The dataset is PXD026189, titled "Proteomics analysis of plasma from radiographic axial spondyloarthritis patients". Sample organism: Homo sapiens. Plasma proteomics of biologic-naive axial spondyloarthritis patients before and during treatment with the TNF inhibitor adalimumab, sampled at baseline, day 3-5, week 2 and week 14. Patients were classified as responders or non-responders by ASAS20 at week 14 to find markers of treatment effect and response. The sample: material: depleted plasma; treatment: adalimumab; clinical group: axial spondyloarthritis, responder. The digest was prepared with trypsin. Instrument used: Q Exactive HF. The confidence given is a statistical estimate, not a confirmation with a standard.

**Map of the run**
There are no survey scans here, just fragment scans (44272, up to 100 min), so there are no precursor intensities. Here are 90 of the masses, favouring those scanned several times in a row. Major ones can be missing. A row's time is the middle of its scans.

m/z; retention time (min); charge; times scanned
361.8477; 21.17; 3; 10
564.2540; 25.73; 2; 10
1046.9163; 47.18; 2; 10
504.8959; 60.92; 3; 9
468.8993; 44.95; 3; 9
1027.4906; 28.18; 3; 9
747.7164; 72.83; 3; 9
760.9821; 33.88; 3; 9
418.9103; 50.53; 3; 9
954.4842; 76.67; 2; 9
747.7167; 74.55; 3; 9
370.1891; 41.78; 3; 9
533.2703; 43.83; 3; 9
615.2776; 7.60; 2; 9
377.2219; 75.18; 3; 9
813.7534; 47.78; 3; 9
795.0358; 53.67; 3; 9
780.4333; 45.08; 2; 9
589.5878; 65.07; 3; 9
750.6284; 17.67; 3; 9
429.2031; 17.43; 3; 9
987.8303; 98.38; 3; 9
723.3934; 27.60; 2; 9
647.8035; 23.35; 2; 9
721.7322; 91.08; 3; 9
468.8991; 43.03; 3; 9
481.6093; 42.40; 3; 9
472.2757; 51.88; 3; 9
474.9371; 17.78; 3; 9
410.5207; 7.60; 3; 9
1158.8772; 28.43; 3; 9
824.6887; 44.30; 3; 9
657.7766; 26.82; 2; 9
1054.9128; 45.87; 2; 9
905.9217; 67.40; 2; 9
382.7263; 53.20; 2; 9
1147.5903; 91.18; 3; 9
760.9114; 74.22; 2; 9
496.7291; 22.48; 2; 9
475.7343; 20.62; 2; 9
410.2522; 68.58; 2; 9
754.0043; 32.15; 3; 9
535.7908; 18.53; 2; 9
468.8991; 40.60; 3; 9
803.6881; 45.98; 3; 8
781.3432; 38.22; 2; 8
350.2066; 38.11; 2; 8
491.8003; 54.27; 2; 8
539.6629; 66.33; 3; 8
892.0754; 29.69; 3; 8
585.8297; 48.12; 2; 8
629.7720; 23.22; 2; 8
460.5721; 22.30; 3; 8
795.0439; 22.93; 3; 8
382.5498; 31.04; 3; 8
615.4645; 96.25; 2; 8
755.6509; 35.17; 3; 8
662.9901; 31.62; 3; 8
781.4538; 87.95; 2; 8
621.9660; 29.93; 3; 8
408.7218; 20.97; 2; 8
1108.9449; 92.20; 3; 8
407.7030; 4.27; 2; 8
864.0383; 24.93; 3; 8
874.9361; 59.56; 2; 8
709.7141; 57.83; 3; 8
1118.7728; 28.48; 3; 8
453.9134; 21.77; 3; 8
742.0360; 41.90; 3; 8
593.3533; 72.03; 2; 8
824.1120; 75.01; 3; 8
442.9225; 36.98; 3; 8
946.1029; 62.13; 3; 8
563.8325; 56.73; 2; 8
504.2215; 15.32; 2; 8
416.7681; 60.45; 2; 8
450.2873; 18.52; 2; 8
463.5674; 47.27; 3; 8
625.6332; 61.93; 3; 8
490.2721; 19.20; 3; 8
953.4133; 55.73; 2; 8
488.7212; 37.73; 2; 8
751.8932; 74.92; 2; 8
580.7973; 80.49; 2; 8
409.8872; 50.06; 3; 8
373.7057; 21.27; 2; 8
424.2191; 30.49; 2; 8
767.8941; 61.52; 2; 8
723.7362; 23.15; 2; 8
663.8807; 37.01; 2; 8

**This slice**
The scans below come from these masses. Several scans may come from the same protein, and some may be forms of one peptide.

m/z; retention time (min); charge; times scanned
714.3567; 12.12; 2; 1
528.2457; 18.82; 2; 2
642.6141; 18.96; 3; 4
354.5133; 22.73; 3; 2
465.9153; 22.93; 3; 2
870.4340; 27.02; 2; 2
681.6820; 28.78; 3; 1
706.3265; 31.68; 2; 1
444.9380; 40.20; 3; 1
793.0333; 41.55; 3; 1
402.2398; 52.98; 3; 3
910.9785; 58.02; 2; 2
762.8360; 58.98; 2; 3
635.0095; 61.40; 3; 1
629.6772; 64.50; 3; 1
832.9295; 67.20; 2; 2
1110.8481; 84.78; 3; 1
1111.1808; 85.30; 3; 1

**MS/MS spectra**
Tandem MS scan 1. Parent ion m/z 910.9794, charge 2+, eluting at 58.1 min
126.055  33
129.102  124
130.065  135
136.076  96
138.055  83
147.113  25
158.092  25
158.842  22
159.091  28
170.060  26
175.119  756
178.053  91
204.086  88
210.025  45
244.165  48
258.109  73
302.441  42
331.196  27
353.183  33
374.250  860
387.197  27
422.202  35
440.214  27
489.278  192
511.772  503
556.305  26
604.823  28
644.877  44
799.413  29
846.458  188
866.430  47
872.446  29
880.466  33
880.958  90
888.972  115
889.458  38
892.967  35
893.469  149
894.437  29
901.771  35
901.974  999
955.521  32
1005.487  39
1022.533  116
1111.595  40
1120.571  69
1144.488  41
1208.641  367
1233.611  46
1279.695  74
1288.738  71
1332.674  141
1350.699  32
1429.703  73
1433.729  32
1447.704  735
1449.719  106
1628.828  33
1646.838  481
Interpretation: EQLSLLDRFTEDAKR
Estimated probability: 99%
Annotation:
158.092  y1-NH3
175.119  y1
258.109  b2
353.183  b3-H2O
374.250  y3
440.214  b4-H2O
489.278  y4
511.772  y8^2
799.413  b7
846.458  y14^2
866.430  y7
901.974  prec-H2O^2
955.521  b8
1022.533  y8
1233.611  y10-NH3
1332.674  b11
1429.703  b12-H2O
1433.729  y12-NH3
1447.704  b12
1628.828  b14-H2O
1646.838  b14

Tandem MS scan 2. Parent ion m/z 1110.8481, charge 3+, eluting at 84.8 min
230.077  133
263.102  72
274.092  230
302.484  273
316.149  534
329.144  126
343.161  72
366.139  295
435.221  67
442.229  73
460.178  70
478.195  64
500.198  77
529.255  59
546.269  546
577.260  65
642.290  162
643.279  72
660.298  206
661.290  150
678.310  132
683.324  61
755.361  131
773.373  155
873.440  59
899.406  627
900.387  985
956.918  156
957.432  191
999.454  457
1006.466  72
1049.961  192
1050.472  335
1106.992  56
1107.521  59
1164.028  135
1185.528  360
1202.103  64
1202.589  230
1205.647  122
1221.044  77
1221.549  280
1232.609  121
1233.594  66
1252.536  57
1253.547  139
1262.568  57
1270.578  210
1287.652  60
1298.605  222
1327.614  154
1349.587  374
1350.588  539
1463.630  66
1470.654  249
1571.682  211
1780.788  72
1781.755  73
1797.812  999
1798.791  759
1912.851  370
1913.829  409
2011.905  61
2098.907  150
Interpretation: SLDFNTLVDNISVDPETGDLWVGC[Carbamidomethyl]HPNGMK
Estimated probability: 99%
Annotation:
230.077  int DN
263.102  int DF
316.149  b3
329.144  int VDN
343.161  int DNI
442.229  int LVDN
478.195  int DFNT
500.198  int PETGD
546.269  y5
577.260  b5
660.298  b6-H2O
661.290  b6-NH3
678.310  b6
683.324  y6
773.373  b7-H2O
873.440  b8-NH3
899.406  y16^2
900.387  y8
956.918  y17^2
999.454  y9
1006.466  y18^2
1049.961  y19^2
1050.472  y19^2 13C
1185.528  y10
1221.044  y22^2
1232.609  b11
1270.578  y23^2
1298.605  y11
1470.654  y13
1571.682  y14
1780.788  y16-NH3
1797.812  y16
1912.851  y17
2011.905  y18
2098.907  y19

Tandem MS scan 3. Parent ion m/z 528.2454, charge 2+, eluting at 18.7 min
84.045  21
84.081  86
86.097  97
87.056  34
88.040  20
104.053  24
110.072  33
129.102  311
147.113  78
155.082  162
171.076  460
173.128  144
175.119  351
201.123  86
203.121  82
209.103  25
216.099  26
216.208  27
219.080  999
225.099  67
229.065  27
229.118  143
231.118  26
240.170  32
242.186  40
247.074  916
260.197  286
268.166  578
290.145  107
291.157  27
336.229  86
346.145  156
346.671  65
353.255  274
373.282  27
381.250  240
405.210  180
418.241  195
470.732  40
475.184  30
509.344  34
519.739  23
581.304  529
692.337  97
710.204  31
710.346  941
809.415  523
Interpretation: DMVEYKDR
Estimated probability: 99%
Annotation:
84.045  imm(E-H2O)
84.081  imm(K-NH3)
88.040  a1
104.053  imm(M)
175.119  y1
201.123  int VE-CO
203.121  int MV-CO
219.080  a2
229.065  b2-H2O
229.118  int VE
231.118  int MV
247.074  b2
290.145  y2
291.157  y4^2
346.145  b3
346.671  y5-H2O^2
405.210  y6^2
418.241  y3
470.732  y7^2
475.184  b4
581.304  y4
692.337  y5-H2O
710.346  y5
809.415  y6

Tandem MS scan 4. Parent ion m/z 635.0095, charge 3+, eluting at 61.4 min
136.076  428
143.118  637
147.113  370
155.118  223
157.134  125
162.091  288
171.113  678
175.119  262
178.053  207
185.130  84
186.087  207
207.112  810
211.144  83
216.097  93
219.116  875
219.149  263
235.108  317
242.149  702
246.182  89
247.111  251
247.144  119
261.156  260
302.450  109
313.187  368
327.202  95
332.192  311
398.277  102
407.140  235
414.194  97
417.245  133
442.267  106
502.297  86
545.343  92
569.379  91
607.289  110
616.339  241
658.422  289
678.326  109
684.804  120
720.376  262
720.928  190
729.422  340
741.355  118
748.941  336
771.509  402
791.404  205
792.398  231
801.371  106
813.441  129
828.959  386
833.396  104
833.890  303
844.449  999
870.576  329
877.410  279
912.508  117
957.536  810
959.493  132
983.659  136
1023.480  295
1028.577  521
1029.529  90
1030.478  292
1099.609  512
Interpretation: M[Oxidation]VC[Carbamidomethyl]GPSGSQLVLLKLER
Estimated probability: 99%
Annotation:
175.119  y1
219.116  a2
247.111  b2
407.140  b3
417.245  y3
545.343  y4
658.422  y5
748.941  y14^2
771.509  y6
828.959  y15^2
870.576  y7
983.659  y8

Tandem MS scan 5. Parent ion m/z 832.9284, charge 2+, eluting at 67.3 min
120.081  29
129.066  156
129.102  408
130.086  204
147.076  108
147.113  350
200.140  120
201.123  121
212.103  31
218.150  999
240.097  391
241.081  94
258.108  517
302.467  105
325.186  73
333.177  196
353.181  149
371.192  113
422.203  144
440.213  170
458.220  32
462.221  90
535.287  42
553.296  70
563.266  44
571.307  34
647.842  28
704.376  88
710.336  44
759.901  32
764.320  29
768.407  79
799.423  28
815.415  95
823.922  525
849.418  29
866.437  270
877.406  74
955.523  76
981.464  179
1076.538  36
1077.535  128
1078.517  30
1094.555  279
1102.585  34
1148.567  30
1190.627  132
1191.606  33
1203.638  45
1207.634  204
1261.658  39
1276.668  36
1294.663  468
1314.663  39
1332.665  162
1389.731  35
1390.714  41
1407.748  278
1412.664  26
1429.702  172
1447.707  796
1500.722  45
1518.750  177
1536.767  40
Against scan 1, this peptide measures about 156.10 Da lighter. Shared peaks include scan 1's b2, b7, b8, b11 and b12. Moved by the same mass, divided by the ion's charge: scan 1's y3 to 218.150 (y2 here), y4 to 333.177 (y3 here), y7 to 710.336 (y6 here), y8 to 866.437 (y7 here), y14^2 to 768.407 (y13^2 here).
Interpretation: EQLSLLDRFTEDAK
Estimated probability: 99%
Annotation:
120.081  imm(F)
129.102  y1-H2O
130.086  y1-NH3
147.113  y1
200.140  y2-H2O
201.123  y2-NH3
218.150  y2
240.097  b2-H2O
241.081  b2-NH3
258.108  b2
333.177  y3
353.181  b3-H2O
371.192  b3
440.213  b4-H2O
458.220  b4
462.221  y4
553.296  b5-H2O
563.266  y5
571.307  b5
647.842  y11^2
704.376  y12^2
710.336  y6
759.901  y13-NH3^2
768.407  y13^2
799.423  b7
823.922  prec-H2O^2
849.418  y7-NH3
866.437  y7
955.523  b8
981.464  y8
1076.538  y9-H2O
1094.555  y9
1102.585  b9
1203.638  b10
1207.634  y10
1276.668  y11-H2O
1294.663  y11
1314.663  b11-H2O
1332.665  b11
1389.731  y12-H2O
1390.714  y12-NH3
1407.748  y12
1429.702  b12-H2O
1447.707  b12
1500.722  b13-H2O
1518.750  b13

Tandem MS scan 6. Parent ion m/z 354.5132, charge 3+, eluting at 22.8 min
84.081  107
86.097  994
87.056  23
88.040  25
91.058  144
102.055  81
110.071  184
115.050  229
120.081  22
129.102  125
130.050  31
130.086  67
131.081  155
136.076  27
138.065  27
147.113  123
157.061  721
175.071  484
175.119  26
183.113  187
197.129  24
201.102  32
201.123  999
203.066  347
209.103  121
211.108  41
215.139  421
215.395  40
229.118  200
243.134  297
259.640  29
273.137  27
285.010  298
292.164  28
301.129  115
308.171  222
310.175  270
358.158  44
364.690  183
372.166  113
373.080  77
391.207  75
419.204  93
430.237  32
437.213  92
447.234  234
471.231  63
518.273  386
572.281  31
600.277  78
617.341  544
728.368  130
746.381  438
Interpretation: SDLEVAHYK
Estimated probability: 99%
Annotation:
84.081  imm(K-NH3)
86.097  imm(L/I)
88.040  imm(D)
102.055  imm(E)
110.071  imm(H)
129.102  y1-H2O
130.086  y1-NH3
136.076  imm(Y)
147.113  y1
175.071  a2
201.123  int DL-CO
203.066  b2
209.103  int AH
215.139  int LE-CO
229.118  int DL
243.134  int LE
259.640  y4^2
273.137  int HY-CO
292.164  y2-H2O
301.129  int HY
308.171  int VAH
310.175  y2
358.158  int DLE
364.690  y6-H2O^2
372.166  int AHY
430.237  y7^2
437.213  int EVAH
447.234  y3
471.231  int VAHY
518.273  y4
617.341  y5
728.368  y6-H2O
746.381  y6

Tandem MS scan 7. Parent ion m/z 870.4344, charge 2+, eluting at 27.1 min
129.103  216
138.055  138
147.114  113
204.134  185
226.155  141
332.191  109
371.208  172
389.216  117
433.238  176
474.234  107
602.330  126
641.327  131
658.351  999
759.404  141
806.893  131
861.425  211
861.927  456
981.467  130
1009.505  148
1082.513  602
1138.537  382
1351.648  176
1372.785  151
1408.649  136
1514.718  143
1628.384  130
Interpretation: KPYNVESYTPQTQGK
Estimated probability: 99%
Annotation:
129.103  y1-H2O
147.114  y1
204.134  y2
226.155  b2
332.191  y3
371.208  b3-H2O
389.216  b3
433.238  y4
474.234  int PYNV
602.330  b5
641.327  y6-NH3
658.351  y6
759.404  y7
861.425  prec-H2O^2
861.927  prec-NH3^2
981.467  b8
1009.505  y9
1082.513  b9
1138.537  y10
1351.648  y12
1408.649  b12
1514.718  y13

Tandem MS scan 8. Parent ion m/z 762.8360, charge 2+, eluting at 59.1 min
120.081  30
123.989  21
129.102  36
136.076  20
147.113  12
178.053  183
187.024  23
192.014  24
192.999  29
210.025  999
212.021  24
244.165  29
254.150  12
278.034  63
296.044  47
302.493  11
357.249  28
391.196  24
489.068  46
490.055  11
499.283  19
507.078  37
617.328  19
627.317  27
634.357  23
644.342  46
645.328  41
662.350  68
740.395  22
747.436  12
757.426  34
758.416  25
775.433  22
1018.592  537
Interpretation: KFHDAC[Carbamidomethyl]LDM[Oxidation]M[Oxidation]PK
Estimated probability: 90%
Annotation:
120.081  imm(F)
129.102  y1-H2O
147.113  y1
244.165  y2
391.196  y3

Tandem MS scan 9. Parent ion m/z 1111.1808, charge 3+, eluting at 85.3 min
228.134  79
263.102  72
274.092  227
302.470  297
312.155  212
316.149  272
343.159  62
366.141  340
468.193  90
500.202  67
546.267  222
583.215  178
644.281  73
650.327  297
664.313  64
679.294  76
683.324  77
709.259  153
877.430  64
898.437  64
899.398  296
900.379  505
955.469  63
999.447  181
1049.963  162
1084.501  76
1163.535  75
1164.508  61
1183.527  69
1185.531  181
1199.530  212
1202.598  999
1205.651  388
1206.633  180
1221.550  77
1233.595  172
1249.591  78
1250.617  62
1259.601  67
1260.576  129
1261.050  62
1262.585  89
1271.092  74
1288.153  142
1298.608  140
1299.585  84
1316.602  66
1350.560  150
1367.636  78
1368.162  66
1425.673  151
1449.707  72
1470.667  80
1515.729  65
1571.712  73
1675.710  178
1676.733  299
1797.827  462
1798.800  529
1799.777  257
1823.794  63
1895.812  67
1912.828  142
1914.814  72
Compared with scan 2, this peptide measures about 1.00 Da heavier. Recurring here: scan 2's y10, y11, y13, y14, y16, y16^2, y17 and y19^2. Moved by the same mass: scan 2's b6 to 679.294, b11 to 1233.595.
Interpretation: SLDFN[Deamidated]TLVDNISVDPETGDLWVGC[Carbamidomethyl]HPNGMK
Estimated probability: 85%
Annotation:
312.155  int VDP
316.149  b3
343.159  int DNI
546.267  y5
679.294  b6
683.324  y6
899.398  y16^2
900.379  y8
999.447  y9
1049.963  y19^2
1163.535  y21^2
1185.531  y10
1233.595  b11
1298.608  y11
1470.667  y13
1571.712  y14
1797.827  y16
1895.812  y17-NH3
1912.828  y17

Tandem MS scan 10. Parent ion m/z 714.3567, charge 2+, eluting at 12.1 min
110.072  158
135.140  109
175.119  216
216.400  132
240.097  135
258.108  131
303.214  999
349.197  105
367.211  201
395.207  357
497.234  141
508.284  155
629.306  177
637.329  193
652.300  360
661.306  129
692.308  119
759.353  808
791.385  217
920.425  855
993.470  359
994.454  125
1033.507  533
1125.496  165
Interpretation: VASHLEVNC[Carbamidomethyl]DKR
Estimated probability: 99%
Annotation:
110.072  imm(H)
175.119  y1
303.214  y2
367.211  a4
395.207  b4
508.284  b5
629.306  y10^2
637.329  b6
692.308  y5
791.385  y6
920.425  y7
1033.507  y8
1125.496  b10

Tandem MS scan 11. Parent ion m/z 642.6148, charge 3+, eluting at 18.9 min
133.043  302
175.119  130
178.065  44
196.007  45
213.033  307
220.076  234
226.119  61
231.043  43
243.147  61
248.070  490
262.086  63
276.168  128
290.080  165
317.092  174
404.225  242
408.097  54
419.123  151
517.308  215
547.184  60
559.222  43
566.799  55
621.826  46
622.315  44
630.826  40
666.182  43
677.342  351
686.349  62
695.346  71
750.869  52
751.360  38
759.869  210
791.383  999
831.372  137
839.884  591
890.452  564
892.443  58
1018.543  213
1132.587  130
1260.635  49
Interpretation: SC[Carbamidomethyl]C[Carbamidomethyl]EEQNKVNC[Carbamidomethyl]LQTR
Estimated probability: 99%
Annotation:
133.043  imm(C(cam))
175.119  y1
220.076  a2
243.147  int NK
248.070  b2
262.086  int C[Carbamidomethyl]E-CO
276.168  y2
290.080  int C[Carbamidomethyl]E
404.225  y3
408.097  b3
419.123  int C[Carbamidomethyl]EE
517.308  y4
547.184  int C[Carbamidomethyl]EEQ
559.222  b9-H2O^2
566.799  y9^2
621.826  y10-H2O^2
622.315  y10-NH3^2
630.826  y10^2
666.182  b5
677.342  y5
686.349  y11-H2O^2
695.346  y11^2
750.869  y12-H2O^2
751.360  y12-NH3^2
759.869  y12^2
791.383  y6
831.372  y13-NH3^2
839.884  y13^2
890.452  y7
1018.543  y8
1132.587  y9
1260.635  y10

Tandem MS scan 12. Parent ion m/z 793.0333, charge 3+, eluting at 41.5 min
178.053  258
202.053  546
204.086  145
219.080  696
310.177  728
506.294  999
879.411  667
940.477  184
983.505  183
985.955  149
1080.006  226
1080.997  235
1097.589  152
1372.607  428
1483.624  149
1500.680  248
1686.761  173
Interpretation: AM[Oxidation]TSNVASVQC[Carbamidomethyl]DNSDKFPVYK
Estimated probability: 90%
Annotation:
219.080  b2
310.177  y2
506.294  y4
879.411  y15^2
983.505  y8
985.955  y17^2
1080.006  y19^2
1372.607  y11
1483.624  y12-NH3
1500.680  y12
1686.761  y14

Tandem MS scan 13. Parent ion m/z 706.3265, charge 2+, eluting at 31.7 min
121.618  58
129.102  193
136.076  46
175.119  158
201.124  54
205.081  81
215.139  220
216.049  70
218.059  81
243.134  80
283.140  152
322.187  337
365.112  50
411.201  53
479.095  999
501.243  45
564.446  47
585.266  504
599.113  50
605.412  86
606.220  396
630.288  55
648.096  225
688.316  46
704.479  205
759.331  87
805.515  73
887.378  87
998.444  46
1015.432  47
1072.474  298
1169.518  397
Interpretation: LEPGQQEEYYR
Estimated probability: 99%
Annotation:
136.076  imm(Y)
175.119  y1
215.139  a2
243.134  b2
283.140  int PGQ
411.201  int PGQQ
501.243  y3
585.266  y9^2
630.288  y4
759.331  y5
887.378  y6
1015.432  y7
1072.474  y8
1169.518  y9

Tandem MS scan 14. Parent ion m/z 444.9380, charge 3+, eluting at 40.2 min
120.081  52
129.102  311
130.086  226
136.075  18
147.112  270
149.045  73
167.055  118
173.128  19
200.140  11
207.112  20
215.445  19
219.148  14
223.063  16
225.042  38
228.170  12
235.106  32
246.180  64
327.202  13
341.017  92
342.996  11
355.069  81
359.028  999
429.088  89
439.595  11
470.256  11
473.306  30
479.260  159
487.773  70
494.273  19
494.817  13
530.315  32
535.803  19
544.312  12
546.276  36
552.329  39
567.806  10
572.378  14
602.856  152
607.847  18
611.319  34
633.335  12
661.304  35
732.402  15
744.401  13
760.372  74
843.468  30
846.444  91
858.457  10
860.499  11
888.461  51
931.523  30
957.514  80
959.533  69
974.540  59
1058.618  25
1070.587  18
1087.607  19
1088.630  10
Interpretation: KTDRFLVNLVK
Estimated probability: 99%
Annotation:
120.081  imm(F)
129.102  y1-H2O
130.086  y1-NH3
147.112  y1
228.170  y2-H2O
246.180  y2
327.202  int LVN
473.306  y4
479.260  b8-NH3^2
487.773  b8^2
494.817  y8^2
535.803  b9-NH3^2
544.312  b9^2
552.329  y9^2
572.378  y5
602.856  y10^2
744.401  b6-NH3
843.468  b7-NH3
860.499  b7
957.514  b8-NH3
974.540  b8
1070.587  b9-NH3
1087.607  b9

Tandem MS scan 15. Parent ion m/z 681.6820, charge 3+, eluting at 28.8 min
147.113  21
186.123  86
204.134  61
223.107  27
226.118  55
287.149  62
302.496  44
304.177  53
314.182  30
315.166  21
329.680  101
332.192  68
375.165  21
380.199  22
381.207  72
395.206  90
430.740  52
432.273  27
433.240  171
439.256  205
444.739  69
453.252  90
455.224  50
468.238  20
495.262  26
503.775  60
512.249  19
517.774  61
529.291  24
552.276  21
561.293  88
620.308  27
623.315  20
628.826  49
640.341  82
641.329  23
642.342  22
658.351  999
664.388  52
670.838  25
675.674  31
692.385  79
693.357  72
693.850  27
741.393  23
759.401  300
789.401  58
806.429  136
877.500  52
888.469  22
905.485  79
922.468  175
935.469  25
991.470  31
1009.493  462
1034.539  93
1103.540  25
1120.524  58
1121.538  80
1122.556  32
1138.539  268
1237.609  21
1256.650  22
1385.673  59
Relative to scan 7, this peptide measures about 303.17 Da heavier. Shared peaks include that scan's y1, y2, y3, y4, y6, y7, y9 and y10. Moved by the same mass: scan 7's b3 to 692.385 (b5 here), b5 to 905.485 (b7 here), b9 to 1385.673 (b11 here).
Interpretation: FRKPYNVESYTPQTQGK
Estimated probability: 99%
Annotation:
147.113  y1
186.123  y2-H2O
204.134  y2
226.118  int PQ
287.149  b2-NH3
304.177  b2
314.182  y3-H2O
315.166  y3-NH3
329.680  y6^2
332.192  y3
375.165  int PYN
380.199  y7^2
395.206  b6-NH3^2
432.273  b3
433.240  y4
444.739  b7-NH3^2
453.252  b7^2
455.224  int PQTQ
512.249  int PQTQG
517.774  b8^2
552.276  b9-H2O^2
561.293  y5
640.341  y6-H2O
641.329  y6-NH3
658.351  y6
664.388  a5
675.674  prec-H2O^3
692.385  b5
693.357  b11^2
741.393  y7-H2O
759.401  y7
789.401  b6-NH3
806.429  b6
877.500  a7
888.469  b7-NH3
905.485  b7
922.468  y8
991.470  y9-H2O
1009.493  y9
1034.539  b8
1120.524  y10-H2O
1138.539  y10
1237.609  y11
1385.673  b11

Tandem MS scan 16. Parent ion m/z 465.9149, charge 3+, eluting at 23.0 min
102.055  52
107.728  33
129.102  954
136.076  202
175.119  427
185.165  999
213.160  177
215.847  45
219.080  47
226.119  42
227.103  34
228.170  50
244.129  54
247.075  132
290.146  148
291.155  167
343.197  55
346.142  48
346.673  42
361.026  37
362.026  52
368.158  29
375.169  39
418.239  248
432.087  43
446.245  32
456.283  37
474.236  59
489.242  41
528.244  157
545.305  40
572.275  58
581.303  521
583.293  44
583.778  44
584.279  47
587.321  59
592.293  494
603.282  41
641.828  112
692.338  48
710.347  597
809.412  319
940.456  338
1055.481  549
Against scan 3, this peptide measures about 340.25 Da heavier. Recurring here: scan 3's y1, y2, y3, y4, y4^2, y5 and y6. Moved by the same mass: that scan's b2 to 587.321 (b5 here).
Interpretation: LVKDMVEYKDR
Estimated probability: 99%
Annotation:
102.055  imm(E)
136.076  imm(Y)
175.119  y1
185.165  a2
213.160  b2
219.080  int DM-CO
228.170  int VK
244.129  int KD
247.075  int DM
290.146  y2
291.155  y4^2
343.197  int VKD
346.142  int DMV
346.673  y5-H2O^2
375.169  int KDM
418.239  y3
456.283  b4
474.236  int VKDM
528.244  y8^2
581.303  y4
583.293  y9-H2O^2
583.778  y9-NH3^2
584.279  y9-NH3^2 13C
587.321  b5
592.293  y9^2
641.828  y10^2
692.338  y5-H2O
710.347  y5
809.412  y6
940.456  y7
1055.481  y8

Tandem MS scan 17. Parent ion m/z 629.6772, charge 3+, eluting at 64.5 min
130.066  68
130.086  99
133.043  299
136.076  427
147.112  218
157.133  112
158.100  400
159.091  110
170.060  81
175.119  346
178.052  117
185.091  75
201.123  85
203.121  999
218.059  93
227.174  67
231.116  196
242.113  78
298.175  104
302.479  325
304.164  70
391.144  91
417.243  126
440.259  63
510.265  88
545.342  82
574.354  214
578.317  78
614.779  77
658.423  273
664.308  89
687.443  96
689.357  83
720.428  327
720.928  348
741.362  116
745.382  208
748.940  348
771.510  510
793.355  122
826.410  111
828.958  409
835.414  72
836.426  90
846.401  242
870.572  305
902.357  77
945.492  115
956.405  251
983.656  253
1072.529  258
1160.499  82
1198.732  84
Relative to scan 4, this peptide measures about 16.00 Da lighter. The peaks in common include that scan's y3, y4, y5, y6, y7, y8, y14^2 and y15^2. Shifted by that mass: scan 4's b2 to 231.116, b3 to 391.144.
Interpretation: MVC[Carbamidomethyl]GPSGSQLVLLKLER
Estimated probability: 99%
Annotation:
133.043  imm(C(cam))
175.119  y1
185.091  int PS
203.121  a2
218.059  int C[Carbamidomethyl]G
227.174  int LL
231.116  b2
242.113  int GPS
304.164  y2
391.144  b3
417.243  y3
545.342  y4
658.423  y5
720.428  y13^2
720.928  y13^2 13C
748.940  y14^2
771.510  y6
828.958  y15^2
870.572  y7
983.656  y8
1198.732  y10

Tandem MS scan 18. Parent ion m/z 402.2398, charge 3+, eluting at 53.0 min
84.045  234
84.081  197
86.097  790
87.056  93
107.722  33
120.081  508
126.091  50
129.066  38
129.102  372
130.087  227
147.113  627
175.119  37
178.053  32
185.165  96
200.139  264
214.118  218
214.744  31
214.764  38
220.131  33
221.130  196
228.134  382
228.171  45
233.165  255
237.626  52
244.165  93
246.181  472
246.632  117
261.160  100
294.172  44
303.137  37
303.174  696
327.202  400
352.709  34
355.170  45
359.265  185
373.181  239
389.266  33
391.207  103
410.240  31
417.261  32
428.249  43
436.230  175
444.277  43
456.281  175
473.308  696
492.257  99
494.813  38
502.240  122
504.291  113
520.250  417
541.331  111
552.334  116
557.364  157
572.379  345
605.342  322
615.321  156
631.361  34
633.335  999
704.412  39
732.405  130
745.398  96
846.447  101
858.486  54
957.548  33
Relative to scan 14, this peptide measures about 128.09 Da lighter. Shared peaks include scan 14's y1, y2, y4, y5 and y9^2. Moved by the same mass: scan 14's b7 to 732.405 (b6 here), b8 to 846.447 (b7 here).
Interpretation: TDRFLVNLVK
Estimated probability: 99%
Annotation:
84.081  imm(K-NH3)
86.097  imm(L/I)
87.056  imm(N)
120.081  imm(F)
129.102  y1-H2O
130.087  y1-NH3
147.113  y1
200.139  int NL-CO
214.118  int VN
228.134  int NL
228.171  y2-H2O
233.165  int FL-CO
246.181  y2
261.160  int FL
327.202  int LVN
355.170  b3-H2O
359.265  y3
373.181  b3
417.261  int RFL
456.281  y4-NH3
473.308  y4
492.257  a4
502.240  b4-H2O
520.250  b4
552.334  y9^2
572.379  y5
605.342  a5
615.321  b5-H2O
633.335  b5
704.412  a6
732.405  b6
846.447  b7

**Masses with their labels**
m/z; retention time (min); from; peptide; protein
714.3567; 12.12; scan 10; VASHLEVNC[Carbamidomethyl]DKR; GP1BA
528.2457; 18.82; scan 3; DMVEYKDR; AFM
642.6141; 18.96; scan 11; SC[Carbamidomethyl]C[Carbamidomethyl]EEQNKVNC[Carbamidomethyl]LQTR; AFM
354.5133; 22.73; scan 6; SDLEVAHYK; C8B
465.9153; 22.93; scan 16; LVKDMVEYKDR; AFM
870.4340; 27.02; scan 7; KPYNVESYTPQTQGK; C8B
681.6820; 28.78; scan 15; FRKPYNVESYTPQTQGK; C8B
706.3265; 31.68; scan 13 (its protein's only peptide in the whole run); LEPGQQEEYYR; LCAT (rests on one peptide)
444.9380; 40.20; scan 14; KTDRFLVNLVK; AFM
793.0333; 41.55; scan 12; AM[Oxidation]TSNVASVQC[Carbamidomethyl]DNSDKFPVYK; GP1BA
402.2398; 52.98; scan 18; TDRFLVNLVK; AFM
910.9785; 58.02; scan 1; EQLSLLDRFTEDAKR; SERPINA3
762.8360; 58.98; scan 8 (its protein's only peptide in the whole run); KFHDAC[Carbamidomethyl]LDM[Oxidation]M[Oxidation]PK; GPR63 (rests on one peptide)
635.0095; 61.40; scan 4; M[Oxidation]VC[Carbamidomethyl]GPSGSQLVLLKLER; MST1
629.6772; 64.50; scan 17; MVC[Carbamidomethyl]GPSGSQLVLLKLER; MST1
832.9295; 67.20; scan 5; EQLSLLDRFTEDAK; SERPINA3
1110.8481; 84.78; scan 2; SLDFNTLVDNISVDPETGDLWVGC[Carbamidomethyl]HPNGMK; PON1
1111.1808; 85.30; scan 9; SLDFN[Deamidated]TLVDNISVDPETGDLWVGC[Carbamidomethyl]HPNGMK; PON1

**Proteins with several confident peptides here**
- Scans 1 and 5: 2 peptides of Alpha-1-antichymotrypsin (SERPINA3, P01011). These scans cover residues 145-159 of its 423 residues.
- Scans 3, 11, 14, 16 and 18: 5 peptides of Afamin (AFM, P43652). These scans cover residues 66-76, 191-205 and 546-556 of its 599 residues.
- Scans 6, 7 and 15: 3 peptides of Complement component C8 beta chain (C8B, P07358). These scans cover residues 210-226 and 297-305 of its 591 residues.
- Scans 10 and 12: 2 peptides of Platelet glycoprotein Ib alpha chain (GP1BA, P07359). These scans cover residues 25-36 and 254-274 of its 652 residues.